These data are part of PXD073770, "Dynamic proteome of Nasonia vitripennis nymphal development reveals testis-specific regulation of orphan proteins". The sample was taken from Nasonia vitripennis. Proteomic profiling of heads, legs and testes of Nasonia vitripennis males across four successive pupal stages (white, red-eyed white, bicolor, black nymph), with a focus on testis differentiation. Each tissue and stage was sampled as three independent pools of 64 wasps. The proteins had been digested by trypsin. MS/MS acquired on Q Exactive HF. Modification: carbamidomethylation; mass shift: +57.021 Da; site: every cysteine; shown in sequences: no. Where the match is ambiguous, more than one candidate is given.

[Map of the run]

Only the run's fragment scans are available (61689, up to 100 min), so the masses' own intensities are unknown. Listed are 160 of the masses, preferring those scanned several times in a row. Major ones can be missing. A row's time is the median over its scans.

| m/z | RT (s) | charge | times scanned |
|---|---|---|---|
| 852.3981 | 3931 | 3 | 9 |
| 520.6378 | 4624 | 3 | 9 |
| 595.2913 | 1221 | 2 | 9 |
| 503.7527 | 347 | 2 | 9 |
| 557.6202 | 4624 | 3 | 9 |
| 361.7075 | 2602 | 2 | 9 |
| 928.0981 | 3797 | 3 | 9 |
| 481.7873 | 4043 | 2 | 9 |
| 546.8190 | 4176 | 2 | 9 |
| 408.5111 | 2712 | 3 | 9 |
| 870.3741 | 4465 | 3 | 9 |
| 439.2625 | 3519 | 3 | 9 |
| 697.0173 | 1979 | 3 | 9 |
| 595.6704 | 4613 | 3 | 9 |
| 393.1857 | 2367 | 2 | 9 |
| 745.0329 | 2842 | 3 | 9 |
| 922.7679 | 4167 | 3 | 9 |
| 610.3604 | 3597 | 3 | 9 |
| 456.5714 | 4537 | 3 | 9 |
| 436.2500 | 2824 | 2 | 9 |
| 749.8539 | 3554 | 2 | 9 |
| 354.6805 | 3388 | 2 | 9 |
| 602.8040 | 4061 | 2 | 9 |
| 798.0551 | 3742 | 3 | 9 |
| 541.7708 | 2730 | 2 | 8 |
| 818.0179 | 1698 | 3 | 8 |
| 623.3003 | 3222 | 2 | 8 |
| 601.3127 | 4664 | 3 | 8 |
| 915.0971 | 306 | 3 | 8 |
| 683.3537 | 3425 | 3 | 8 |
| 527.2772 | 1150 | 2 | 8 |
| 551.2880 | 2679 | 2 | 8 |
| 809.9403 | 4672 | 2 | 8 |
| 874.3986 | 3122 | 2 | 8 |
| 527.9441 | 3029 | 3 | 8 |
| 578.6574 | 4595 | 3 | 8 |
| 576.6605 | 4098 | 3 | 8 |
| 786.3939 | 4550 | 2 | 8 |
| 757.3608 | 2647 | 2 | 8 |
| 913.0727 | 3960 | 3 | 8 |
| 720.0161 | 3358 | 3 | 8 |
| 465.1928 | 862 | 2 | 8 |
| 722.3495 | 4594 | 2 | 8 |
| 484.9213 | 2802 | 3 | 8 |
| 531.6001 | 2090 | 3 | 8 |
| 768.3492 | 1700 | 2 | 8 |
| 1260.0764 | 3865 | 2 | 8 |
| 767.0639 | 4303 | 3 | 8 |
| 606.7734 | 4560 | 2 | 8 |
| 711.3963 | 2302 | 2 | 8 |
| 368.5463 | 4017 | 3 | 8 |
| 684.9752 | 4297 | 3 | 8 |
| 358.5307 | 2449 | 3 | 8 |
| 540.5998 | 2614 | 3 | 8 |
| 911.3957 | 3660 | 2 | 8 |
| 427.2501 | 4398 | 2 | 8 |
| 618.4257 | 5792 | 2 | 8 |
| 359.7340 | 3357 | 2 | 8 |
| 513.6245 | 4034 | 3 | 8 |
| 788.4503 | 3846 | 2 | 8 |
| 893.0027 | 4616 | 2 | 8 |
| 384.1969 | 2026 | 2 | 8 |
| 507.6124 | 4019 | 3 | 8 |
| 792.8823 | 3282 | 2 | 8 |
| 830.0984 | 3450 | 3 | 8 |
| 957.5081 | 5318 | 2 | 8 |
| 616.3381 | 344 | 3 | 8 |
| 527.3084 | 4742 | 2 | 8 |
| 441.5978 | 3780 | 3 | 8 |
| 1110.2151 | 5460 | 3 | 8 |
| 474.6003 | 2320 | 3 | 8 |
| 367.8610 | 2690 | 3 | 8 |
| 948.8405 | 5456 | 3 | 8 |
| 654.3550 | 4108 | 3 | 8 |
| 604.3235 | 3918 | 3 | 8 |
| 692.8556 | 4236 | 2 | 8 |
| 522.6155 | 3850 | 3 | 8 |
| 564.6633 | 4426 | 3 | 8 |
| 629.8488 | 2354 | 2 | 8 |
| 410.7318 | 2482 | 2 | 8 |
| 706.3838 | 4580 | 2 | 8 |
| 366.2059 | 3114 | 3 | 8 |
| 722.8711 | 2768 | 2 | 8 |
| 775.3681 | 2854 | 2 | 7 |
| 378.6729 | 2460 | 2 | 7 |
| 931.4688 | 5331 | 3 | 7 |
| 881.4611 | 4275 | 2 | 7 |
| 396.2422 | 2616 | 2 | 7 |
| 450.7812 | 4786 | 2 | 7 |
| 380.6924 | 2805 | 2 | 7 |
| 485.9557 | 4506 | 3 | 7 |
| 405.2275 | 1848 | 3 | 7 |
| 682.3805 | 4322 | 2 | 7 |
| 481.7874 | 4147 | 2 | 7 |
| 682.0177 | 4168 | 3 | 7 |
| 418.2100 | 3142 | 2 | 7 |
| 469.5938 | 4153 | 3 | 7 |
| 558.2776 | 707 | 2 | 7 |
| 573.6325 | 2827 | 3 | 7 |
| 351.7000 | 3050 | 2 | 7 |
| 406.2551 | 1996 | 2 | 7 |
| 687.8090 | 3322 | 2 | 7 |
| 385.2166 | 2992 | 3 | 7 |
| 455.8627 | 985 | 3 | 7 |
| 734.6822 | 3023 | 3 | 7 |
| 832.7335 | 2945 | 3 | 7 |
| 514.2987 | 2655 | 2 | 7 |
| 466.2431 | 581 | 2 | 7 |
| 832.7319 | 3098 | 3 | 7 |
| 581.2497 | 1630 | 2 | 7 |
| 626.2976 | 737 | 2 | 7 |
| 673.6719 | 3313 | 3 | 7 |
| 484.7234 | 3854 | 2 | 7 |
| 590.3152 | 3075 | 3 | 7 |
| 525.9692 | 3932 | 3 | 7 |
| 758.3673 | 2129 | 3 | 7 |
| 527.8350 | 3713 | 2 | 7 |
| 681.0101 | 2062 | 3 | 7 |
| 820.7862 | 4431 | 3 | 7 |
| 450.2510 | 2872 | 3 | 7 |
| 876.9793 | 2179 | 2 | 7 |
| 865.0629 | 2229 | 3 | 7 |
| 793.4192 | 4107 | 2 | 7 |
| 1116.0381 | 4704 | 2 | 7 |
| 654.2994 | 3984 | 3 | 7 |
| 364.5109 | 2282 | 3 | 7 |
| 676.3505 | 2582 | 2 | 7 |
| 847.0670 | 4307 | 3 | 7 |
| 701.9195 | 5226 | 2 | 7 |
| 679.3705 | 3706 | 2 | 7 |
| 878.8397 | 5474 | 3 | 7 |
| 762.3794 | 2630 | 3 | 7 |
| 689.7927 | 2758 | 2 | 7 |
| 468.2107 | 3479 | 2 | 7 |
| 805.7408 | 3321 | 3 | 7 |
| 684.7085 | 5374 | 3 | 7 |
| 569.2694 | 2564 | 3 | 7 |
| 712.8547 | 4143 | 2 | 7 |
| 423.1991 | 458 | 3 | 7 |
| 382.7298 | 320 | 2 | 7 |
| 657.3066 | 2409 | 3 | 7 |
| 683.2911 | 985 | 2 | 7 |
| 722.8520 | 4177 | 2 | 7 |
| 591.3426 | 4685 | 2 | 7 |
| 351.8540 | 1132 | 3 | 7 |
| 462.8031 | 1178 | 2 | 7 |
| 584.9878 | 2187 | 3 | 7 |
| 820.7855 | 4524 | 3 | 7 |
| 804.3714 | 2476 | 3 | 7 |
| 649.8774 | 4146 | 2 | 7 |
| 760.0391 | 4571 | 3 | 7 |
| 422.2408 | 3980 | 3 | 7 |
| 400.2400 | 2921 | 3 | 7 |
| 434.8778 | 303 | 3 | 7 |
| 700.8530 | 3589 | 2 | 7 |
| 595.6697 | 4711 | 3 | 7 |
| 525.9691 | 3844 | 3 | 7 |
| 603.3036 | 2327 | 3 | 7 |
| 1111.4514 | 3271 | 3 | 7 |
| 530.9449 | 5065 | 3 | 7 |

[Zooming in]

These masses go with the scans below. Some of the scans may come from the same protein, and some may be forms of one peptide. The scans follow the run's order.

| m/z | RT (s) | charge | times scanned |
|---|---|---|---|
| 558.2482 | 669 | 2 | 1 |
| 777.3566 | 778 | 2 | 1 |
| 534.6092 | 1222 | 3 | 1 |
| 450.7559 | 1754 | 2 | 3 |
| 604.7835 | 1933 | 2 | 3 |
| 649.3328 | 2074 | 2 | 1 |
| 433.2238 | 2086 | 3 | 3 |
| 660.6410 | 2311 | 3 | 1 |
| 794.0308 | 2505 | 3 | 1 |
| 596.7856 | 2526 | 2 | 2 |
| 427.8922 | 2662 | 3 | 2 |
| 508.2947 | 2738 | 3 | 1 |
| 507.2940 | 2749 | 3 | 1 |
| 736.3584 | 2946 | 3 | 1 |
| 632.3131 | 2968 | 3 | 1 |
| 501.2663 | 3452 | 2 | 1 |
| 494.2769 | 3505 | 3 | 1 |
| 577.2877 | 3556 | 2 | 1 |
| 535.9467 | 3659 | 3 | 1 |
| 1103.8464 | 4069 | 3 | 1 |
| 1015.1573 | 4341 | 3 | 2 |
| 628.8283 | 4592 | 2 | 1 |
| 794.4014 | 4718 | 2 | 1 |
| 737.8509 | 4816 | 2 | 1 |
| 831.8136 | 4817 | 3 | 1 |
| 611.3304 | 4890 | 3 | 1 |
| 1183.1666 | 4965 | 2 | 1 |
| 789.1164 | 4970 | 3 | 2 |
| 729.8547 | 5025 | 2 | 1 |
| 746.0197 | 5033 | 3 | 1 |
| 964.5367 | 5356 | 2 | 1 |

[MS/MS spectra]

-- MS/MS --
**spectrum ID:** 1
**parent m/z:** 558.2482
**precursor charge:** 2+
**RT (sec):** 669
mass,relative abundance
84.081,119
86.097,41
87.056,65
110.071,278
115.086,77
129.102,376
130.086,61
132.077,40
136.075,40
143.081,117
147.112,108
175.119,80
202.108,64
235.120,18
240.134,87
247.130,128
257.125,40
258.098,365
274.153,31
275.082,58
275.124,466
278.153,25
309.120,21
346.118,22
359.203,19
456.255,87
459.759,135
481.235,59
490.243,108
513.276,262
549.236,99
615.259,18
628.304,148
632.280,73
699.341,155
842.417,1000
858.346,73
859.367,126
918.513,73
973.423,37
Putative peptide: AANCADGPPSR [99%]
Source protein: Chromodomain-helicase-DNA-binding protein Mi-2 homolog (A0A7M7HD64)
Ion assignments: 87.056 (immonium N), 115.086 (a(2)), 143.081 (b(2)), 175.119 (y(1)), 257.125 (b(3)), 346.118 (int ANC), 359.203 (y(3)), 456.255 (y(4)), 513.276 (y(5)), 549.236 (prec-H2O²⁺), 628.304 (y(6)), 699.341 (y(7)), 859.367 (y(8))

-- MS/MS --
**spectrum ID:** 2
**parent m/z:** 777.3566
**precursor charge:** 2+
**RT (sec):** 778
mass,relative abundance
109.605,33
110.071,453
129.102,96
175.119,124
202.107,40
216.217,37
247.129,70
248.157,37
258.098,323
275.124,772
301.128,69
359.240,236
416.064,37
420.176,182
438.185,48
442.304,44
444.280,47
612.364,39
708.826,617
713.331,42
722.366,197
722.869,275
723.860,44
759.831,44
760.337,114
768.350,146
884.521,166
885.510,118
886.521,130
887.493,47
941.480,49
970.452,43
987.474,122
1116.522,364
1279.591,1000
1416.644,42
Putative peptide: HHYEQQQEDIAR [99%]
Source protein: Chromodomain-helicase-DNA-binding protein Mi-2 homolog (A0A7M7HD64)
Ion assignments: 110.071 (immonium H), 175.119 (y(1)), 247.129 (a(2)), 275.124 (b(2)), 301.128 (int HY), 359.240 (y(3)), 420.176 (b(3)-H2O), 438.185 (b(3)), 708.826 (y(11)²⁺), 768.350 (prec-H2O²⁺), 970.452 (y(8)-NH3), 987.474 (y(8)), 1116.522 (y(9)), 1279.591 (y(10)), 1416.644 (y(11))

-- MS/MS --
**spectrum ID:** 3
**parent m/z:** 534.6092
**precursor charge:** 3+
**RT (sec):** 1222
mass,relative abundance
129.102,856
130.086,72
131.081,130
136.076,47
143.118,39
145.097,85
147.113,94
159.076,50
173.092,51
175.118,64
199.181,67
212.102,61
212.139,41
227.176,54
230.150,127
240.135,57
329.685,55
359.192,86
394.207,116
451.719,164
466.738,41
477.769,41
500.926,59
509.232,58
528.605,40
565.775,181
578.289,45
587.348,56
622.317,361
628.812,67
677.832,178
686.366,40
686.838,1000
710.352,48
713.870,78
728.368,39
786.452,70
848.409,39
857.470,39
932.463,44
Putative peptide: TKEIIDDEERTPR [99%]
Source protein: Chromodomain-helicase-DNA-binding protein Mi-2 homolog (A0A7M7HD64)
Ion assignments: 175.118 (y(1)), 199.181 (int II-CO), 212.139 (b(2)-H2O), 227.176 (int II), 230.150 (b(2)), 329.685 (y(5)²⁺), 359.192 (b(3)), 394.207 (y(6)²⁺), 451.719 (y(7)²⁺), 500.926 (y(12)³⁺), 509.232 (y(8)²⁺), 528.605 (prec-H2O³⁺), 565.775 (y(9)²⁺), 622.317 (y(10)²⁺), 677.832 (y(11)-H2O²⁺), 686.838 (y(11)²⁺)

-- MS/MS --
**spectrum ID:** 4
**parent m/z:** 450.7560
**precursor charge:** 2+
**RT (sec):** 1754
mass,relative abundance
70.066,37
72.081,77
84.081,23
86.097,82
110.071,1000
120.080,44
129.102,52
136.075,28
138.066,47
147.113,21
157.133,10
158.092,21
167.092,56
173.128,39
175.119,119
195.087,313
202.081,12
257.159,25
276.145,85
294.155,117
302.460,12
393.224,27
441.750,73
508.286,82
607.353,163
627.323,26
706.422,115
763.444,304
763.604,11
Putative peptide: HGVVSFVR [99%]
Source protein: Uncharacterized protein (A0A7M7H3I1)
Ion assignments: 72.081 (immonium V), 110.071 (immonium H), 120.080 (immonium F), 158.092 (y(1)-NH3), 167.092 (a(2)), 175.119 (y(1)), 195.087 (b(2)), 257.159 (y(2)-NH3), 276.145 (b(3)-H2O), 294.155 (b(3)), 393.224 (b(4)), 441.750 (prec-H2O²⁺), 508.286 (y(4)), 607.353 (y(5)), 627.323 (b(6)), 706.422 (y(6)), 763.444 (y(7))

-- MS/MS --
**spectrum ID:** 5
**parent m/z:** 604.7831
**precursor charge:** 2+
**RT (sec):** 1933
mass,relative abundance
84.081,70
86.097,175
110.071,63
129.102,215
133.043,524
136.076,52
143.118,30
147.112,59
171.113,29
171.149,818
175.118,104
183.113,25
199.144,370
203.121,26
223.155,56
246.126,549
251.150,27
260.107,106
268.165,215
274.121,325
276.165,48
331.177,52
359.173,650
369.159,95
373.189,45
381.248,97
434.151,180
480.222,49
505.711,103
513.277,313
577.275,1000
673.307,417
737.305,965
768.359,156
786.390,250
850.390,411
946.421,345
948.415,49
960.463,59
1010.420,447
Putative peptide: VVCICPGM[+15.9949]TR [99%]
Source protein: Uncharacterized protein (A0A7M7H3I1)
Ion assignments: 86.097 (immonium L/I), 133.043 (immonium C(cam)), 171.149 (a(2)), 175.118 (y(1)), 199.144 (b(2)), 246.126 (int CI-CO), 260.107 (int VC), 274.121 (int CI), 276.165 (y(2)), 331.177 (a(3)), 359.173 (b(3)), 369.159 (y(6)²⁺), 373.189 (int VCI), 434.151 (int CIC), 480.222 (y(4)), 505.711 (y(8)²⁺), 513.277 (y(5)-CH4SO), 577.275 (y(5)), 673.307 (y(6)-CH4SO), 737.305 (y(6)), 786.390 (y(7)-CH4SO), 850.390 (y(7)), 946.421 (y(8)-CH4SO), 1010.420 (y(8))

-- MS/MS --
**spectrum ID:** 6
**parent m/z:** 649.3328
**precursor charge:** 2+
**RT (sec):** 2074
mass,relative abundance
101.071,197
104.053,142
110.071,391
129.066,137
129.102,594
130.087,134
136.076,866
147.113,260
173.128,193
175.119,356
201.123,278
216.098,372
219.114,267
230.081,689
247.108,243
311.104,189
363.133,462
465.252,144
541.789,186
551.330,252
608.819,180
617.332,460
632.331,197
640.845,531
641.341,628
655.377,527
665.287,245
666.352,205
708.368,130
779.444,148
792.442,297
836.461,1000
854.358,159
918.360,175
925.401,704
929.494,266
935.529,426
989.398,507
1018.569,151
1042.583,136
Putative peptide: TNM[+15.9949]VGLDTFRK [99%]
Source protein: Uncharacterized protein (A0A7M7H3I1)
Ion assignments: 104.053 (immonium M), 129.102 (y(1)-H2O), 130.087 (y(1)-NH3), 147.113 (y(1)), 216.098 (b(2)), 363.133 (b(3)), 541.789 (y(9)²⁺), 551.330 (y(4)), 617.332 (prec-CH4SO²⁺), 666.352 (y(5)), 779.444 (y(6)), 836.461 (y(7)), 935.529 (y(8)), 1018.569 (y(9)-CH4SO)

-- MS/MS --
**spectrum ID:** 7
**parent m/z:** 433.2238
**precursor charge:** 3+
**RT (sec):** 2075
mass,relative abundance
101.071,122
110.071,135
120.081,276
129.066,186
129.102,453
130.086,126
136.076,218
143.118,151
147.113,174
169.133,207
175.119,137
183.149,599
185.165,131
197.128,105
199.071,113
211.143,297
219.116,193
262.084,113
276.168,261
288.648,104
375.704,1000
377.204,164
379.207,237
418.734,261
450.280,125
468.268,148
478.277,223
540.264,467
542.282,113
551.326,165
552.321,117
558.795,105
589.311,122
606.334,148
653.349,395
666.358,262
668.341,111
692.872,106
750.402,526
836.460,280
Same neutral mass as scan 6, at another charge and at about the same time. Shared peaks include scan 6's y(1), y(4), y(5) and y(7).
Putative peptide: TNM[+15.9949]VGLDTFRK [99%]
Source protein: Uncharacterized protein (A0A7M7H3I1)
Ion assignments: 120.081 (immonium F), 129.102 (y(1)-H2O), 130.086 (y(1)-NH3), 147.113 (y(1)), 199.071 (b(2)-NH3), 276.168 (y(4)²⁺), 418.734 (y(7)²⁺), 450.280 (y(3)), 468.268 (y(8)²⁺), 551.326 (y(4)), 666.358 (y(5)), 836.460 (y(7))

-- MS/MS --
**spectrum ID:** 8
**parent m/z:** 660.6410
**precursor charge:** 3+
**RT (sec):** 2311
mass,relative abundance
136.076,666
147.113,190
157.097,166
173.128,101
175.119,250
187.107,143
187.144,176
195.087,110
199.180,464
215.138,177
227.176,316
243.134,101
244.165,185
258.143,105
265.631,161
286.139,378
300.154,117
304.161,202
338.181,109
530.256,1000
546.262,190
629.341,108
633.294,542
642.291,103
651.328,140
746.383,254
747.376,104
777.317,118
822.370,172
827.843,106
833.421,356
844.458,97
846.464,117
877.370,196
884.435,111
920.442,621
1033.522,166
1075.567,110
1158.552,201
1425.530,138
Putative peptide: LLVTKEEDDDYEPEER [99%]
Source protein: Chromodomain-helicase-DNA-binding protein Mi-2 homolog (A0A7M7HD64)
Ion assignments: 136.076 (immonium Y), 175.119 (y(1)), 199.180 (a(2)), 227.176 (b(2)), 258.143 (int KE), 265.631 (y(4)²⁺), 304.161 (y(2)), 530.256 (y(4)), 777.317 (y(12)²⁺), 822.370 (y(6)), 827.843 (y(13)²⁺), 877.370 (y(14)²⁺), 1158.552 (b(10)), 1425.530 (y(11))

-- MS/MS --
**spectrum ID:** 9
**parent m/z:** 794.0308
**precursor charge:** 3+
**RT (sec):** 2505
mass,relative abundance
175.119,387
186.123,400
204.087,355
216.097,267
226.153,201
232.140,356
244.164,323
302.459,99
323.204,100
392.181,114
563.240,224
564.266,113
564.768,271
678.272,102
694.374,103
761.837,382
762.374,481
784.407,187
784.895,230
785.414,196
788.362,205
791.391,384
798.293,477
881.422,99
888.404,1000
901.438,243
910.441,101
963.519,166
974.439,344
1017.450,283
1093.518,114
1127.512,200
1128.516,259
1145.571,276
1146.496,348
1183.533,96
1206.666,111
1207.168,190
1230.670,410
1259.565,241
Putative peptide: KYDM[+15.9949]DEPPKLEEPLDESDGR picked at isotope +1 [90%]
Source protein: Chromodomain-helicase-DNA-binding protein Mi-2 homolog (A0A7M7HD64)
Ion assignments: 175.119 (y(1)), 232.140 (y(2)), 563.240 (y(5)), 678.272 (y(6)), 694.374 (int PPKLEE), 791.391 (y(14)²⁺), 798.293 (b(6)), 888.404 (y(8)), 1017.450 (y(9)), 1146.496 (y(10)), 1259.565 (y(11))

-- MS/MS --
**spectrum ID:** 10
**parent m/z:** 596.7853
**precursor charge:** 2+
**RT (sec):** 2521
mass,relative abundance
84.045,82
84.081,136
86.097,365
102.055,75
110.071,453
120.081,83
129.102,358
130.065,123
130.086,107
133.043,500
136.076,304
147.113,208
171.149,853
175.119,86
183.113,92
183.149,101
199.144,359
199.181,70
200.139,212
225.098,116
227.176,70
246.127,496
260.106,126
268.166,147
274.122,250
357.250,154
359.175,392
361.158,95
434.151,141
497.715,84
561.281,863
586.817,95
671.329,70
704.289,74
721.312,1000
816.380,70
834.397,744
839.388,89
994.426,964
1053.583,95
Against scan 5, the neutral mass is about 16.00 Da lighter. Shared peaks include scan 5's b(2), b(3) and y(1). Shifted by that mass, divided by the ion's charge: that scan's y(5) to 561.281, y(6) to 721.312, y(6)²⁺ to 361.158, y(7) to 834.397, y(8) to 994.426.
Putative peptide: VVCICPGMTR [99%]
Source protein: Uncharacterized protein (A0A7M7H3I1)
Ion assignments: 86.097 (immonium L/I), 133.043 (immonium C(cam)), 171.149 (a(2)), 175.119 (y(1)), 199.144 (b(2)), 246.127 (int CI-CO), 260.106 (int VC), 274.122 (int CI), 359.175 (b(3)), 361.158 (y(6)²⁺), 434.151 (int CIC), 497.715 (y(8)²⁺), 561.281 (y(5)), 704.289 (y(6)-NH3), 721.312 (y(6)), 816.380 (y(7)-H2O), 834.397 (y(7)), 994.426 (y(8))

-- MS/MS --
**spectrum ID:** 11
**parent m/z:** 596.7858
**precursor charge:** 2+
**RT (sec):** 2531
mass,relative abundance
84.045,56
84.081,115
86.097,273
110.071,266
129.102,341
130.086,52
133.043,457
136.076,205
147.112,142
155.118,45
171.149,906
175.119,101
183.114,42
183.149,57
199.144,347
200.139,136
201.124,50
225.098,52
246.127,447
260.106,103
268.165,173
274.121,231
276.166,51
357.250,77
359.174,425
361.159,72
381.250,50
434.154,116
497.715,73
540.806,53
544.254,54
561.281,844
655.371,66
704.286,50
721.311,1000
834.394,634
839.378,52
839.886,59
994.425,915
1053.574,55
The same precursor as scan 10 and at about the same time. Shared peaks include scan 10's b(3), y(1), y(5), y(6), y(6)²⁺, y(7), y(8) and y(8)²⁺.
Putative peptide: VVCICPGMTR [99%]
Source protein: Uncharacterized protein (A0A7M7H3I1)
Ion assignments: 86.097 (immonium L/I), 133.043 (immonium C(cam)), 171.149 (a(2)), 175.119 (y(1)), 199.144 (b(2)), 246.127 (int CI-CO), 260.106 (int VC), 274.121 (int CI), 276.166 (y(2)), 359.174 (b(3)), 361.159 (y(6)²⁺), 434.154 (int CIC), 497.715 (y(8)²⁺), 544.254 (y(5)-NH3), 561.281 (y(5)), 704.286 (y(6)-NH3), 721.311 (y(6)), 834.394 (y(7)), 994.425 (y(8))

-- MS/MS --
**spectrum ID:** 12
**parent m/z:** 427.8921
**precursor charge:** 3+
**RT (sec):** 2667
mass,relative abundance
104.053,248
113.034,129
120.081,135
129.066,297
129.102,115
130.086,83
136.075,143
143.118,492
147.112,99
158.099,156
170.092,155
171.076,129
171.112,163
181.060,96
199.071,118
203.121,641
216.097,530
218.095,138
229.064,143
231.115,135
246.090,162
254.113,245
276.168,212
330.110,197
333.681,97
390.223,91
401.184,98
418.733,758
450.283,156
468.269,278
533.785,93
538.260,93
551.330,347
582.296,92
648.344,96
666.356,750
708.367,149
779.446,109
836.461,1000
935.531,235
Relative to scan 7, the neutral mass is about 16.00 Da lighter. Shared peaks include that scan's y(1), y(3), y(4), y(4)²⁺, y(5), y(7), y(7)²⁺ and y(8)²⁺.
Putative peptide: TNMVGLDTFRK [99%]
Source protein: Uncharacterized protein (A0A7M7H3I1)
Ion assignments: 104.053 (immonium M), 120.081 (immonium F), 129.102 (y(1)-H2O), 130.086 (y(1)-NH3), 143.118 (int GL-CO), 147.112 (y(1)), 171.112 (int GL), 199.071 (b(2)-NH3), 203.121 (int MV-CO), 216.097 (b(2)), 218.095 (int NM-CO), 231.115 (int MV), 246.090 (int NM), 276.168 (y(4)²⁺), 330.110 (b(3)-NH3), 333.681 (y(5)²⁺), 390.223 (y(6)²⁺), 418.733 (y(7)²⁺), 450.283 (y(3)), 468.269 (y(8)²⁺), 533.785 (y(9)²⁺), 551.330 (y(4)), 582.296 (y(10)-NH3²⁺), 648.344 (y(5)-H2O), 666.356 (y(5)), 779.446 (y(6)), 836.461 (y(7)), 935.531 (y(8))

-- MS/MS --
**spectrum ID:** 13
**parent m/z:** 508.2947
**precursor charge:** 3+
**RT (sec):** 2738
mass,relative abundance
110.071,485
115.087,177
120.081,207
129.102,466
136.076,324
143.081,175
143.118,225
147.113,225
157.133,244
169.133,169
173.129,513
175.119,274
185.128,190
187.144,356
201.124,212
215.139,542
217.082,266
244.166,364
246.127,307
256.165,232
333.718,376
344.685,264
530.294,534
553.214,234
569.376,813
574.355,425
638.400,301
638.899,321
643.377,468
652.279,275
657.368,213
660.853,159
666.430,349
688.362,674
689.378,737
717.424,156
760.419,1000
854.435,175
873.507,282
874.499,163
Putative peptide: DEKDRPLPPLLAR picked at isotope +3 [90%]
Source protein: Chromodomain-helicase-DNA-binding protein Mi-2 homolog (A0A7M7HD64)
Ion assignments: 175.119 (y(1)), 217.082 (a(2)), 333.718 (y(6)²⁺), 569.376 (y(5)), 574.355 (y(10)²⁺), 638.400 (y(11)²⁺), 638.899 (y(11)²⁺ iso1), 666.430 (y(6)), 854.435 (b(7))

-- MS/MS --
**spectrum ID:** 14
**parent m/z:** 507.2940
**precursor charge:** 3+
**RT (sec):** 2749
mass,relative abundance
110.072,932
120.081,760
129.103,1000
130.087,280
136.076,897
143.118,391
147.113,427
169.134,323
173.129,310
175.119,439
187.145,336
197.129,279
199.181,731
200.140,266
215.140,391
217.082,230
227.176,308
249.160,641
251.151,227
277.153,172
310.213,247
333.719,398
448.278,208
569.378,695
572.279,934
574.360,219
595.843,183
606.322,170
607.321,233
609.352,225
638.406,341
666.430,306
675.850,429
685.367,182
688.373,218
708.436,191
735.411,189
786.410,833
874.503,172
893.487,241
Putative peptide: DEKDRPLPPLLAR [90%]
Source protein: Chromodomain-helicase-DNA-binding protein Mi-2 homolog (A0A7M7HD64)
Ion assignments: 175.119 (y(1)), 217.082 (a(2)), 333.719 (y(6)²⁺), 569.378 (y(5)), 574.360 (y(10)²⁺), 638.406 (y(11)²⁺), 666.430 (y(6))

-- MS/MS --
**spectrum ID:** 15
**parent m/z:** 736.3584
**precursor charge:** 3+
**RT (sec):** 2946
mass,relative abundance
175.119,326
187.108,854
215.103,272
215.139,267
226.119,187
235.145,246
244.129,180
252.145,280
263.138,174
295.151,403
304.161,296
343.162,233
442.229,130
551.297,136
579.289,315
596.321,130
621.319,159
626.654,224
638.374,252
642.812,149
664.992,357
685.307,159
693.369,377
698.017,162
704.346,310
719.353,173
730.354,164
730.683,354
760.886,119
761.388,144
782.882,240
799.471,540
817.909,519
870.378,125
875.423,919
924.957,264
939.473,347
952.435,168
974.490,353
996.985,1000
Putative peptide: DVDKDNLALRDEYNLEER [99%]
Source protein: Chromodomain-helicase-DNA-binding protein Mi-2 homolog (A0A7M7HD64)
Ion assignments: 175.119 (y(1)), 187.108 (a(2)), 215.103 (b(2)), 244.129 (int DK), 304.161 (y(2)), 343.162 (int DNL), 664.992 (y(16)³⁺), 698.017 (y(17)³⁺), 704.346 (y(11)²⁺), 730.354 (prec-H2O³⁺), 730.683 (prec-NH3³⁺), 760.886 (y(12)²⁺), 761.388 (y(12)²⁺ iso1), 817.909 (y(13)²⁺), 875.423 (y(14)²⁺), 939.473 (y(15)²⁺), 952.435 (y(7)), 996.985 (y(16)²⁺)

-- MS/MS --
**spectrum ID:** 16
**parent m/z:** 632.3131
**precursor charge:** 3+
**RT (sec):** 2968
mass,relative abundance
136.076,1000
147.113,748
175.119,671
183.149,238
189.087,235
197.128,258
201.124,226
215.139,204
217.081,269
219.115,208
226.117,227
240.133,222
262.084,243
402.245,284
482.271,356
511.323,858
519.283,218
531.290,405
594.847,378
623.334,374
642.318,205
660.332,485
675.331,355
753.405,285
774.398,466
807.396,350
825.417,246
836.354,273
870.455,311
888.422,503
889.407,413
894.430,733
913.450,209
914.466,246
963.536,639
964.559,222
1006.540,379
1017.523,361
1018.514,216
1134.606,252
Putative peptide: M[+15.9949]VIRENELSFEEGAVR [90%]
Source protein: Chromodomain-helicase-DNA-binding protein Mi-2 homolog (A0A7M7HD64)
Ion assignments: 175.119 (y(1)), 219.115 (a(2)), 402.245 (y(4)), 531.290 (y(5)), 642.318 (y(6)-H2O), 660.332 (y(6)), 807.396 (y(7)), 888.422 (b(7)), 894.430 (y(8))

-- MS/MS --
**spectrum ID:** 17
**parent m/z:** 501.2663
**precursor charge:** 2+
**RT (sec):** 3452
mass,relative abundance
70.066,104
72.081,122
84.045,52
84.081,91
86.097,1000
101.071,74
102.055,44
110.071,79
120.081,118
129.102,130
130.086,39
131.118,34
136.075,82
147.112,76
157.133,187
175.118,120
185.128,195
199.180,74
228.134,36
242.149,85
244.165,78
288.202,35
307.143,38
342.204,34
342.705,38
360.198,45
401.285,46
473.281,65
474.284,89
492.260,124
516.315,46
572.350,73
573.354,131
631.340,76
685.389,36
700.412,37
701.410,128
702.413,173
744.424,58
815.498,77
Putative peptide: QELDDILR [99%]
Source protein: Chromodomain-helicase-DNA-binding protein Mi-2 homolog (A0A7M7HD64)
Ion assignments: 84.045 (immonium E-H2O), 86.097 (immonium L/I), 101.071 (a(1)), 102.055 (immonium E), 175.118 (y(1)), 288.202 (y(2)), 342.204 (int DIL), 401.285 (y(3)), 492.260 (prec-H2O²⁺), 516.315 (y(4)), 631.340 (y(5)), 744.424 (y(6))

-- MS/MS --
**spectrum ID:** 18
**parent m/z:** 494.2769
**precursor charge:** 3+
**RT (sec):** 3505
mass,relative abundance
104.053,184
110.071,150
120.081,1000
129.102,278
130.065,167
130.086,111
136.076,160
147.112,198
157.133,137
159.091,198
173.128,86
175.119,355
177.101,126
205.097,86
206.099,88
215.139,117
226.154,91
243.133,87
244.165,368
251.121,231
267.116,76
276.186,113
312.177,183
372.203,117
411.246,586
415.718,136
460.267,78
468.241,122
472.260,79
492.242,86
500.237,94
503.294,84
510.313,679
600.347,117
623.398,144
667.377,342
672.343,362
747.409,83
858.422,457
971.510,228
Putative peptide: FGVRPDWLVVHR [99%]
Source protein: Chromodomain-helicase-DNA-binding protein Mi-2 homolog (A0A7M7HD64)
Ion assignments: 110.071 (immonium H), 120.081 (immonium F), 159.091 (immonium W), 175.119 (y(1)), 177.101 (a(2)), 205.097 (b(2)), 312.177 (y(2)), 411.246 (y(3)), 460.267 (b(4)), 510.313 (y(4)), 623.398 (y(5)), 667.377 (y(11)²⁺), 672.343 (b(6)), 858.422 (b(7)), 971.510 (b(8))

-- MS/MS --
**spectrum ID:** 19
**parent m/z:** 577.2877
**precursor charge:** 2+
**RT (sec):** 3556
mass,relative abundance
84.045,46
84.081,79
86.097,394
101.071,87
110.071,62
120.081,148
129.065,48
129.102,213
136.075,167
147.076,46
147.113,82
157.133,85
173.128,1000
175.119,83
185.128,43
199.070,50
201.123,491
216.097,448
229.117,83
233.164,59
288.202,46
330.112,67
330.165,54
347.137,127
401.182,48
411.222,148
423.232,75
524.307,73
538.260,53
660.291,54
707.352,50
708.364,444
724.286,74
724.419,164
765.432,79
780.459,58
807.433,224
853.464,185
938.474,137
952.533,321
Against scan 12, this peptide measures about 128.09 Da lighter. Recurring here: scan 12's b(2). Shifted by that mass: that scan's y(4) to 423.232 (y(3) here), y(5) to 538.260 (y(4) here), y(7) to 708.364 (y(6) here), y(8) to 807.433 (y(7) here).
Putative peptide: TNMVGLDTFR [99%]
Source protein: Uncharacterized protein (A0A7M7H3I1)
Ion assignments: 86.097 (immonium L/I), 120.081 (immonium F), 175.119 (y(1)), 199.070 (b(2)-NH3), 216.097 (b(2)), 330.112 (b(3)-NH3), 330.165 (int LDT), 347.137 (b(3)), 423.232 (y(3)), 538.260 (y(4)), 708.364 (y(6)), 807.433 (y(7)), 938.474 (y(8))
Probable co-eluting peptide: TVVETVLTYK, charge 2, m/z 576.83; its peaks: 147.113 (y(1)), 201.123 (b(2)), 411.222 (y(3)), 524.307 (y(4)), 724.419 (y(6)), 853.464 (y(7)), 952.533 (y(8))

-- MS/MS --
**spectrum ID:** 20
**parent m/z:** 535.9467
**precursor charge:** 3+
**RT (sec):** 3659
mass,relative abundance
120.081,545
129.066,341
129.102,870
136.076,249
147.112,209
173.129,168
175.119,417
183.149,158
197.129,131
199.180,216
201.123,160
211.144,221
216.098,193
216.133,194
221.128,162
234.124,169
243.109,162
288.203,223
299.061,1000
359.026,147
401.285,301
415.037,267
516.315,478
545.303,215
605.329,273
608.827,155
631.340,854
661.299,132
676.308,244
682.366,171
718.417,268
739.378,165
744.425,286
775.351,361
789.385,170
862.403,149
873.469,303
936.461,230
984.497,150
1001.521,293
Compared with scan 17, this peptide measures about 604.30 Da heavier. The peaks in common include that scan's y(1), y(2), y(3), y(4), y(5) and y(6).
Putative peptide: GANFSKQELDDILR [99%]
Source protein: Chromodomain-helicase-DNA-binding protein Mi-2 homolog (A0A7M7HD64)
Ion assignments: 120.081 (immonium F), 129.066 (b(2)), 175.119 (y(1)), 216.133 (int SK), 243.109 (b(3)), 288.203 (y(2)), 401.285 (y(3)), 516.315 (y(4)), 608.827 (y(10)²⁺), 631.340 (y(5)), 682.366 (y(11)²⁺), 739.378 (y(12)²⁺), 744.425 (y(6)), 862.403 (b(8)), 873.469 (y(7)), 984.497 (y(8)-NH3), 1001.521 (y(8))

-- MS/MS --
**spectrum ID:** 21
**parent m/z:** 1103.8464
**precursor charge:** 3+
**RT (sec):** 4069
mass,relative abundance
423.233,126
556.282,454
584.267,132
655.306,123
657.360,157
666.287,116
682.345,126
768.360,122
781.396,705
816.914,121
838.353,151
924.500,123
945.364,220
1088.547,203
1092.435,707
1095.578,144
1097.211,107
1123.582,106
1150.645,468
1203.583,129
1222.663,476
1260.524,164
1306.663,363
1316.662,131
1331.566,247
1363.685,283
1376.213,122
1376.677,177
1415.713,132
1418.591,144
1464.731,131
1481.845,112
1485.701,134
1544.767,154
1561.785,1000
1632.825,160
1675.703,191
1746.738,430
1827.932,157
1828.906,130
Putative peptide: CCNHPYLFPAASQEAPTGPNGNYETSALIK picked at isotope +2 [90%]
Source protein: Chromodomain-helicase-DNA-binding protein Mi-2 homolog (A0A7M7HD64)
Ion assignments: 584.267 (int PAASQE), 666.287 (b(11)²⁺), 682.345 (y(13)²⁺), 781.396 (y(15)²⁺), 816.914 (y(16)²⁺), 838.353 (b(14)²⁺), 924.500 (y(8)), 945.364 (b(7)), 1092.435 (b(8)), 1095.578 (y(10)), 1260.524 (b(10)), 1306.663 (y(12)), 1331.566 (b(11)), 1363.685 (y(13)), 1418.591 (b(12)), 1464.731 (y(14)), 1485.701 (y(28)-NH3²⁺), 1544.767 (y(15)-NH3), 1561.785 (y(15)), 1632.825 (y(16)), 1675.703 (b(14)), 1746.738 (b(15))

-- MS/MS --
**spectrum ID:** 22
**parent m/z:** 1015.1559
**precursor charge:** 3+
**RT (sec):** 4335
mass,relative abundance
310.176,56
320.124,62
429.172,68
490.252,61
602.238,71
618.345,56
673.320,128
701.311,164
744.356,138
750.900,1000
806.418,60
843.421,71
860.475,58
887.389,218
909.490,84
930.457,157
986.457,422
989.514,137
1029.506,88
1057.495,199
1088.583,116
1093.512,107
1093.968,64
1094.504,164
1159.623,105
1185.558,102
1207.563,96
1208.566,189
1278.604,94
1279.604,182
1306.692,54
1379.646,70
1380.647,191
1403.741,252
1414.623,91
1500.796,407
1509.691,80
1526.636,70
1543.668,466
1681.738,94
Putative peptide: KGDEGDVWVAQNDEPPFAVEEIKDVEK [99%]
Source protein: Uncharacterized protein (A0A7M7H3I1)
Ion assignments: 429.172 (int AQND), 490.252 (y(4)), 602.238 (b(6)), 618.345 (y(5)), 673.320 (a(7)), 701.311 (b(7)), 750.900 (y(13)²⁺), 806.418 (y(14)-H2O²⁺), 860.475 (y(7)), 887.389 (b(8)), 986.457 (b(9)), 989.514 (y(8)), 1029.506 (y(18)²⁺), 1057.495 (b(10)), 1088.583 (y(9)), 1159.623 (y(10)), 1185.558 (b(11)), 1306.692 (y(11)), 1403.741 (y(12)), 1414.623 (b(13)), 1500.796 (y(13)), 1526.636 (b(14)-NH3), 1543.668 (b(14))

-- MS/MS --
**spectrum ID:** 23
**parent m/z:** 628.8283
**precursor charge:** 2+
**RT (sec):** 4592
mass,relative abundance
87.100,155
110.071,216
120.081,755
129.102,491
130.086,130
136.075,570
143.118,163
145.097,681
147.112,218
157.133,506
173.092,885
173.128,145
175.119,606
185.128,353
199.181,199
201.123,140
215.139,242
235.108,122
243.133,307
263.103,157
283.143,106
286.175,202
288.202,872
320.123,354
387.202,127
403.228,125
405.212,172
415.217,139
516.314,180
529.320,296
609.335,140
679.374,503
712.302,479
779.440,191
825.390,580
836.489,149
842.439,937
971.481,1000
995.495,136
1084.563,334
Putative peptide: TAIEYYLDLR [99%]
Source protein: Chromodomain-helicase-DNA-binding protein Mi-2 homolog (A0A7M7HD64)
Ion assignments: 136.075 (immonium Y), 145.097 (a(2)), 157.133 (int AI-CO), 173.092 (b(2)), 175.119 (y(1)), 185.128 (int AI), 215.139 (int IE-CO), 243.133 (int IE), 286.175 (b(3)), 288.202 (y(2)), 403.228 (y(3)), 415.217 (b(4)), 516.314 (y(4)), 679.374 (y(5)), 842.439 (y(6)), 971.481 (y(7)), 1084.563 (y(8))

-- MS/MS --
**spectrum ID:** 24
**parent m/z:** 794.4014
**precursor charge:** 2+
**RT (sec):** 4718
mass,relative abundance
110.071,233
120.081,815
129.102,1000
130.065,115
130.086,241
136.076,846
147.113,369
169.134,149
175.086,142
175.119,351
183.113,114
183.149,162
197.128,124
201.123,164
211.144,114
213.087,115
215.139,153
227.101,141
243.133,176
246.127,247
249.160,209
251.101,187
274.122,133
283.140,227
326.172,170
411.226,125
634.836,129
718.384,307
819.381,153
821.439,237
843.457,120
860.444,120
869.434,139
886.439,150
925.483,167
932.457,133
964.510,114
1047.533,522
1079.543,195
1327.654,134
Putative peptide: KTMFDFVPTEMIK picked at isotope +1 [80%]
Source protein: Uncharacterized protein (A0A7M7H3I1), if the peptide is right
Ion assignments: 120.081 (immonium F), 129.102 (y(1)-H2O), 130.086 (y(1)-NH3), 147.113 (y(1)), 718.384 (y(6)), 869.434 (b(7)), 964.510 (y(8)), 1079.543 (y(9))

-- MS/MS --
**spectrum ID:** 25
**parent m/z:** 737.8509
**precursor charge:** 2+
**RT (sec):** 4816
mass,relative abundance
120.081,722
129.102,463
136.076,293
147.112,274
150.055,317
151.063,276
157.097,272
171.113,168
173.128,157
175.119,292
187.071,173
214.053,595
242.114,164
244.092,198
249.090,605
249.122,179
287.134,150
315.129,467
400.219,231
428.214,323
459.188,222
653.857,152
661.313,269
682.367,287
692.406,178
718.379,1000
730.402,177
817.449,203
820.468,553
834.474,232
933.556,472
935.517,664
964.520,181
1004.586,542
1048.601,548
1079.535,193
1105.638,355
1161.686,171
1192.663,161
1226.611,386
Putative peptide: TM[+15.9949]FDFVPTEMIK [99%]
Source protein: Uncharacterized protein (A0A7M7H3I1)
Ion assignments: 120.081 (immonium F), 129.102 (y(1)-H2O), 147.112 (y(1)), 249.090 (b(2)), 400.219 (y(7)-H2O²⁺), 459.188 (int PTEM), 718.379 (y(6)), 817.449 (y(7)), 964.520 (y(8)), 1079.535 (y(9)), 1226.611 (y(10))
Probable co-eluting peptide: AGGEIITFDQLALK, charge 2, m/z 738.41; its peaks: 315.129 (b(4)), 428.214 (b(5)), 834.474 (y(7)), 935.517 (y(8)), 1048.601 (y(9)), 1161.686 (y(10))

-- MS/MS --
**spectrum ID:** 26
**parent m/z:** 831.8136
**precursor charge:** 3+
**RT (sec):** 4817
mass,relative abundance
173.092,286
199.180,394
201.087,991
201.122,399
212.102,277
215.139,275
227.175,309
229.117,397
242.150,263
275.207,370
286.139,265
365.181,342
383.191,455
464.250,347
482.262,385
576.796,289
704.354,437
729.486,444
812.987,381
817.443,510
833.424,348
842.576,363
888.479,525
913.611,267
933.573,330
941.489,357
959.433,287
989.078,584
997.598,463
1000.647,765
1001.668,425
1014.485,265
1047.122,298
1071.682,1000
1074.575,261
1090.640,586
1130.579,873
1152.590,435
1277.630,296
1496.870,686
Putative peptide: EALSVQLQKPDNVASAIVEIIKK [99%]
Source protein: Uncharacterized protein (A0A7M7H3I1)
Ion assignments: 173.092 (a(2)), 199.180 (int II-CO), 201.087 (b(2)), 201.122 (int LS), 227.175 (int II), 229.117 (int VE), 242.150 (int QL), 275.207 (y(2)), 383.191 (b(4)-H2O), 482.262 (b(5)-H2O), 729.486 (y(6)), 812.987 (y(15)²⁺), 817.443 (b(16)-H2O²⁺), 842.576 (y(7)), 913.611 (y(8)), 933.573 (y(17)²⁺), 989.078 (y(18)-NH3²⁺), 997.598 (y(18)²⁺), 1000.647 (y(9)), 1047.122 (y(19)²⁺), 1071.682 (y(10)), 1090.640 (y(20)²⁺), 1496.870 (y(14))

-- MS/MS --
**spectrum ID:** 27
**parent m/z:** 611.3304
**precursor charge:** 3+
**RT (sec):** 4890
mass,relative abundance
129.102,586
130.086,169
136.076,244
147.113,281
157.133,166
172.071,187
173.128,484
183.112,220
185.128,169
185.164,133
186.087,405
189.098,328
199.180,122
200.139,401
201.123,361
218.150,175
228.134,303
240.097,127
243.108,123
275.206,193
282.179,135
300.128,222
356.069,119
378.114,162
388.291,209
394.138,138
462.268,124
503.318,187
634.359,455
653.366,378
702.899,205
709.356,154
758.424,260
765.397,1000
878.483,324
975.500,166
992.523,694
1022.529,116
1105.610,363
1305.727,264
Putative peptide: GGGQQVSLLNIMMDLKK [99%]
Source protein: Chromodomain-helicase-DNA-binding protein Mi-2 homolog (A0A7M7HD64)
Ion assignments: 129.102 (y(1)-H2O), 130.086 (y(1)-NH3), 147.113 (y(1)), 172.071 (b(3)), 173.128 (int SL-CO), 183.112 (int SL-H2O), 186.087 (int GQ), 200.139 (int QV-CO), 201.123 (int SL), 228.134 (int QV), 243.108 (int GGQ), 275.206 (y(2)), 300.128 (b(4)), 378.114 (int MMD), 388.291 (y(3)), 503.318 (y(4)), 634.359 (y(5)), 653.366 (y(11)²⁺), 702.899 (y(12)²⁺), 709.356 (b(8)-H2O), 765.397 (y(6)), 878.483 (y(7)), 975.500 (y(8)-NH3), 992.523 (y(8)), 1105.610 (y(9)), 1305.727 (y(11))

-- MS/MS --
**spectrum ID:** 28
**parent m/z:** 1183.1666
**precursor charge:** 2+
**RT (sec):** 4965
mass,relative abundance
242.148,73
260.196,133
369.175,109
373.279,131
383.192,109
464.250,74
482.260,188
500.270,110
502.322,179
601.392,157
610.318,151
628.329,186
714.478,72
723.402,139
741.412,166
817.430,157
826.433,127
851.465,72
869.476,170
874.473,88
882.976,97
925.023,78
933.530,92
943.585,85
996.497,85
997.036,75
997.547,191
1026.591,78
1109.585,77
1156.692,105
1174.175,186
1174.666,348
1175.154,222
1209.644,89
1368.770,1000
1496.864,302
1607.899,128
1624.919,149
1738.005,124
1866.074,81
Compared with scan 26, the neutral mass is about 128.10 Da lighter. Shifted by that mass, divided by the ion's charge: scan 26's y(6) to 601.392 (y(5) here), y(7) to 714.478 (y(6) here), y(10) to 943.585 (y(9) here), y(14) to 1368.770 (y(13) here), y(18)²⁺ to 933.530 (y(17)²⁺ here).
Putative peptide: EALSVQLQKPDNVASAIVEIIK [99%]
Source protein: Uncharacterized protein (A0A7M7H3I1)
Ion assignments: 242.148 (int QL), 260.196 (y(2)), 373.279 (y(3)), 383.192 (b(4)-H2O), 482.260 (b(5)-H2O), 500.270 (b(5)), 502.322 (y(4)), 601.392 (y(5)), 610.318 (b(6)-H2O), 628.329 (b(6)), 714.478 (y(6)), 723.402 (b(7)-H2O), 741.412 (b(7)), 817.430 (b(16)-H2O²⁺), 826.433 (b(16)²⁺), 851.465 (b(8)-H2O), 869.476 (b(8)), 882.976 (b(17)²⁺), 925.023 (y(17)-NH3²⁺), 933.530 (y(17)²⁺), 943.585 (y(9)), 997.036 (b(19)²⁺), 1026.591 (y(19)²⁺), 1156.692 (y(11)), 1174.666 (prec-NH3²⁺), 1209.644 (b(11)), 1368.770 (y(13)), 1496.864 (y(14)), 1607.899 (y(15)-NH3), 1624.919 (y(15)), 1738.005 (y(16)), 1866.074 (y(17))

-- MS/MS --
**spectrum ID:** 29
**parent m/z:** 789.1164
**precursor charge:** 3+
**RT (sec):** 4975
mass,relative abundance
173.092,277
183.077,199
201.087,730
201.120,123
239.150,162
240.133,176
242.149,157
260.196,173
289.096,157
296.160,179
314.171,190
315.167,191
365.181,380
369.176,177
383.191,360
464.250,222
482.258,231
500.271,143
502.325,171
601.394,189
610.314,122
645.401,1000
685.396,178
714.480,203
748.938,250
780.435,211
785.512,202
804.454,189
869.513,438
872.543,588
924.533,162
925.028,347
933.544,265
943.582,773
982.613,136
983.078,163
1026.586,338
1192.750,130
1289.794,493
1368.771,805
The same neutral mass as scan 28, at another charge and at about the same time. Shared peaks include scan 28's y(2), y(4), y(5), y(6), y(9), y(13), y(17)²⁺ and y(19)²⁺.
Putative peptide: EALSVQLQKPDNVASAIVEIIK [99%]
Source protein: Uncharacterized protein (A0A7M7H3I1)
Ion assignments: 173.092 (a(2)), 183.077 (b(2)-H2O), 201.087 (b(2)), 242.149 (int QL), 260.196 (y(2)), 296.160 (b(3)-H2O), 314.171 (b(3)), 315.167 (int SVQ), 383.191 (b(4)-H2O), 482.258 (b(5)-H2O), 500.271 (b(5)), 502.325 (y(4)), 601.394 (y(5)), 610.314 (b(6)-H2O), 714.480 (y(6)), 748.938 (y(14)²⁺), 785.512 (y(7)), 804.454 (y(15)-NH3²⁺), 869.513 (y(16)²⁺), 872.543 (y(8)), 924.533 (y(17)-H2O²⁺), 925.028 (y(17)-NH3²⁺), 933.544 (y(17)²⁺), 943.582 (y(9)), 983.078 (y(18)²⁺), 1026.586 (y(19)²⁺), 1368.771 (y(13))

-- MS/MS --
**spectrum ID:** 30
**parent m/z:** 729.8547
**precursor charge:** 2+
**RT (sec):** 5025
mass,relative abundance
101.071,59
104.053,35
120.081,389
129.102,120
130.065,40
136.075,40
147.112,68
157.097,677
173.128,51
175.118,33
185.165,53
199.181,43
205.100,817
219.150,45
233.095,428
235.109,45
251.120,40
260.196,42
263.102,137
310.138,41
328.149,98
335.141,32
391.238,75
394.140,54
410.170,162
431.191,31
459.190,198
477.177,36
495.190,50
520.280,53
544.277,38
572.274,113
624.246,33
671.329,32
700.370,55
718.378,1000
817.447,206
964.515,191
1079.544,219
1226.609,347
Relative to scan 25, this peptide measures about 15.99 Da lighter. Recurring here: scan 25's y(1), y(6), y(7), y(8), y(9) and y(10). Moved by the same mass: scan 25's b(2) to 233.095.
Putative peptide: TMFDFVPTEMIK [99%]
Source protein: Uncharacterized protein (A0A7M7H3I1)
Ion assignments: 104.053 (immonium M), 120.081 (immonium F), 129.102 (y(1)-H2O), 147.112 (y(1)), 205.100 (a(2)), 233.095 (b(2)), 235.109 (int FD-CO), 260.196 (y(2)), 263.102 (int FD), 310.138 (int PTE-H2O), 328.149 (int PTE), 391.238 (y(3)), 394.140 (int MFD), 410.170 (int FDF), 459.190 (int PTEM), 477.177 (b(4)-H2O), 495.190 (b(4)), 520.280 (y(4)), 572.274 (int PTEMI), 624.246 (b(5)-H2O), 700.370 (y(6)-H2O), 718.378 (y(6)), 817.447 (y(7)), 964.515 (y(8)), 1079.544 (y(9)), 1226.609 (y(10))

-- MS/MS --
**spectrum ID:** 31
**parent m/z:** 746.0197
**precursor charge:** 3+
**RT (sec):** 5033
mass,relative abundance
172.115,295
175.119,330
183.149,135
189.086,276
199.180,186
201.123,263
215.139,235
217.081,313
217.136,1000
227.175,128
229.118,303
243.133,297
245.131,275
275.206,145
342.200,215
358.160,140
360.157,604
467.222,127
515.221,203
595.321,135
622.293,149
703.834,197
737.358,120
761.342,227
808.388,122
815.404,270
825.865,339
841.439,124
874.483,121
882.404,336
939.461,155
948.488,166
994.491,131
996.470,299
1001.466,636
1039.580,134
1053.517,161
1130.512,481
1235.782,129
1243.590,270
Putative peptide: MLDLLEDYLEGEGYKYER [99%]
Source protein: Chromodomain-helicase-DNA-binding protein Mi-2 homolog (A0A7M7HD64)
Ion assignments: 175.119 (y(1)), 199.180 (int LL-CO), 201.123 (int LD-CO), 215.139 (int LE-CO), 217.136 (a(2)), 227.175 (int LL), 229.118 (int LD), 243.133 (int LE), 245.131 (b(2)), 342.200 (int LDL), 358.160 (int LED), 360.157 (b(3)), 467.222 (y(3)), 595.321 (y(4)), 622.293 (y(10)²⁺), 703.834 (y(11)²⁺), 761.342 (y(12)²⁺), 815.404 (y(6)), 825.865 (y(13)²⁺), 882.404 (y(14)²⁺), 996.470 (y(16)²⁺), 1001.466 (y(8)), 1130.512 (y(9)), 1243.590 (y(10))

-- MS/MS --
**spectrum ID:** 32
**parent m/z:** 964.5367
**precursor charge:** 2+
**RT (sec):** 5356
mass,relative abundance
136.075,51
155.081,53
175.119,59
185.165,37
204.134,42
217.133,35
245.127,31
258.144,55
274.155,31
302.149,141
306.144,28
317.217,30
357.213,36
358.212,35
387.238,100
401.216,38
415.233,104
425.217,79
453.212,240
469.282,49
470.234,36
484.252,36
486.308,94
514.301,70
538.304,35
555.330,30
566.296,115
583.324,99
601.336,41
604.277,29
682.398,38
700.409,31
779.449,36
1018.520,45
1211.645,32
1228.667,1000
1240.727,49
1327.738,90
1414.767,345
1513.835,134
Putative peptide: GPFLVSVPLSTIINWER [99%]
Source protein: Chromodomain-helicase-DNA-binding protein Mi-2 homolog (A0A7M7HD64)
Ion assignments: 155.081 (b(2)), 175.119 (y(1)), 217.133 (int PF-CO), 245.127 (int PF), 274.155 (a(3)), 302.149 (b(3)), 358.212 (int PFL), 387.238 (a(4)), 415.233 (b(4)), 486.308 (a(5)), 514.301 (b(5)), 583.324 (b(6)-H2O), 601.336 (b(6)), 604.277 (y(4)), 682.398 (b(7)-H2O), 700.409 (b(7)), 779.449 (b(8)-H2O), 1211.645 (y(10)-NH3), 1228.667 (y(10)), 1327.738 (y(11)), 1414.767 (y(12)), 1513.835 (y(13))

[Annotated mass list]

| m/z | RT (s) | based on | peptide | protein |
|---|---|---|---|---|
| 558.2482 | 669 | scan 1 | AANCADGPPSR | Chromodomain-helicase-DNA-binding protein Mi-2 homolog (A0A7M7HD64) |
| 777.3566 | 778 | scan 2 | HHYEQQQEDIAR | Chromodomain-helicase-DNA-binding protein Mi-2 homolog (A0A7M7HD64) |
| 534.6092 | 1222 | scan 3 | TKEIIDDEERTPR | Chromodomain-helicase-DNA-binding protein Mi-2 homolog (A0A7M7HD64) |
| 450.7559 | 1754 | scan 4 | HGVVSFVR | Uncharacterized protein (A0A7M7H3I1) |
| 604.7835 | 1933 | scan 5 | VVCICPGM[+15.9949]TR | Uncharacterized protein (A0A7M7H3I1) |
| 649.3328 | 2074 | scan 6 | TNM[+15.9949]VGLDTFRK | Uncharacterized protein (A0A7M7H3I1) |
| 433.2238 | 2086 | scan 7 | TNM[+15.9949]VGLDTFRK | Uncharacterized protein (A0A7M7H3I1) |
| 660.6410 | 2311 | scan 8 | LLVTKEEDDDYEPEER | Chromodomain-helicase-DNA-binding protein Mi-2 homolog (A0A7M7HD64) |
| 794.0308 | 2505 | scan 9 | KYDM[+15.9949]DEPPKLEEPLDESDGR picked at isotope +1 | Chromodomain-helicase-DNA-binding protein Mi-2 homolog (A0A7M7HD64) |
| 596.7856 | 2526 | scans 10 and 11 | VVCICPGMTR | Uncharacterized protein (A0A7M7H3I1) |
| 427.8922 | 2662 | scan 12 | TNMVGLDTFRK | Uncharacterized protein (A0A7M7H3I1) |
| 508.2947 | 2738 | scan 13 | DEKDRPLPPLLAR picked at isotope +3 | Chromodomain-helicase-DNA-binding protein Mi-2 homolog (A0A7M7HD64) |
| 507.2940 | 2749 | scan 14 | DEKDRPLPPLLAR | Chromodomain-helicase-DNA-binding protein Mi-2 homolog (A0A7M7HD64) |
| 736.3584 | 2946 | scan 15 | DVDKDNLALRDEYNLEER | Chromodomain-helicase-DNA-binding protein Mi-2 homolog (A0A7M7HD64) |
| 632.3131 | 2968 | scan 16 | M[+15.9949]VIRENELSFEEGAVR | Chromodomain-helicase-DNA-binding protein Mi-2 homolog (A0A7M7HD64) |
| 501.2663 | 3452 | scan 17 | QELDDILR | Chromodomain-helicase-DNA-binding protein Mi-2 homolog (A0A7M7HD64) |
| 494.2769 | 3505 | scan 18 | FGVRPDWLVVHR | Chromodomain-helicase-DNA-binding protein Mi-2 homolog (A0A7M7HD64) |
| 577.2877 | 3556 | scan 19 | TNMVGLDTFR | Uncharacterized protein (A0A7M7H3I1) |
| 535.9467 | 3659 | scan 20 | GANFSKQELDDILR | Chromodomain-helicase-DNA-binding protein Mi-2 homolog (A0A7M7HD64) |
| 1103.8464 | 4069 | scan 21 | CCNHPYLFPAASQEAPTGPNGNYETSALIK picked at isotope +2 | Chromodomain-helicase-DNA-binding protein Mi-2 homolog (A0A7M7HD64) |
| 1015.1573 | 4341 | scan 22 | KGDEGDVWVAQNDEPPFAVEEIKDVEK | Uncharacterized protein (A0A7M7H3I1) |
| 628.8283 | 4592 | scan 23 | TAIEYYLDLR | Chromodomain-helicase-DNA-binding protein Mi-2 homolog (A0A7M7HD64) |
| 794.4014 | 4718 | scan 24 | KTMFDFVPTEMIK picked at isotope +1 (uncertain) | Uncharacterized protein (A0A7M7H3I1), if the peptide is right |
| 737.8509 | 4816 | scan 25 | TM[+15.9949]FDFVPTEMIK | Uncharacterized protein (A0A7M7H3I1) |
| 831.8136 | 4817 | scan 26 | EALSVQLQKPDNVASAIVEIIKK | Uncharacterized protein (A0A7M7H3I1) |
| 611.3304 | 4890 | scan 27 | GGGQQVSLLNIMMDLKK | Chromodomain-helicase-DNA-binding protein Mi-2 homolog (A0A7M7HD64) |
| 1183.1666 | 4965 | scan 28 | EALSVQLQKPDNVASAIVEIIK | Uncharacterized protein (A0A7M7H3I1) |
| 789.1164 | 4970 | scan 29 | EALSVQLQKPDNVASAIVEIIK | Uncharacterized protein (A0A7M7H3I1) |
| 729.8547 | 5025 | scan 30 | TMFDFVPTEMIK | Uncharacterized protein (A0A7M7H3I1) |
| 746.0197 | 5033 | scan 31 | MLDLLEDYLEGEGYKYER | Chromodomain-helicase-DNA-binding protein Mi-2 homolog (A0A7M7HD64) |
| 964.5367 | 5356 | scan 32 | GPFLVSVPLSTIINWER | Chromodomain-helicase-DNA-binding protein Mi-2 homolog (A0A7M7HD64) |

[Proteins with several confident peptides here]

- Scans 1, 2, 3, 8, 9, 13, 14, 15, 16, 17, 18, 20, 21, 23, 27, 31 and 32: 16 peptides of Chromodomain-helicase-DNA-binding protein Mi-2 homolog (A0A7M7HD64). These scans cover residues 43-58, 553-572, 578-595, 599-610, 650-670, 682-694, 775-791, 813-828, 998-1044, 1075-1092, 1204-1217, 1305-1316 and 1396-1408 of its 2017 residues.
- Scans 4, 5, 6, 7, 10, 11, 12, 19, 22, 25, 26, 28, 29 and 30: 8 peptides of Uncharacterized protein (A0A7M7H3I1). These scans cover residues 198-205 and 218-299 of its 304 residues. Scan 24 may belong here too.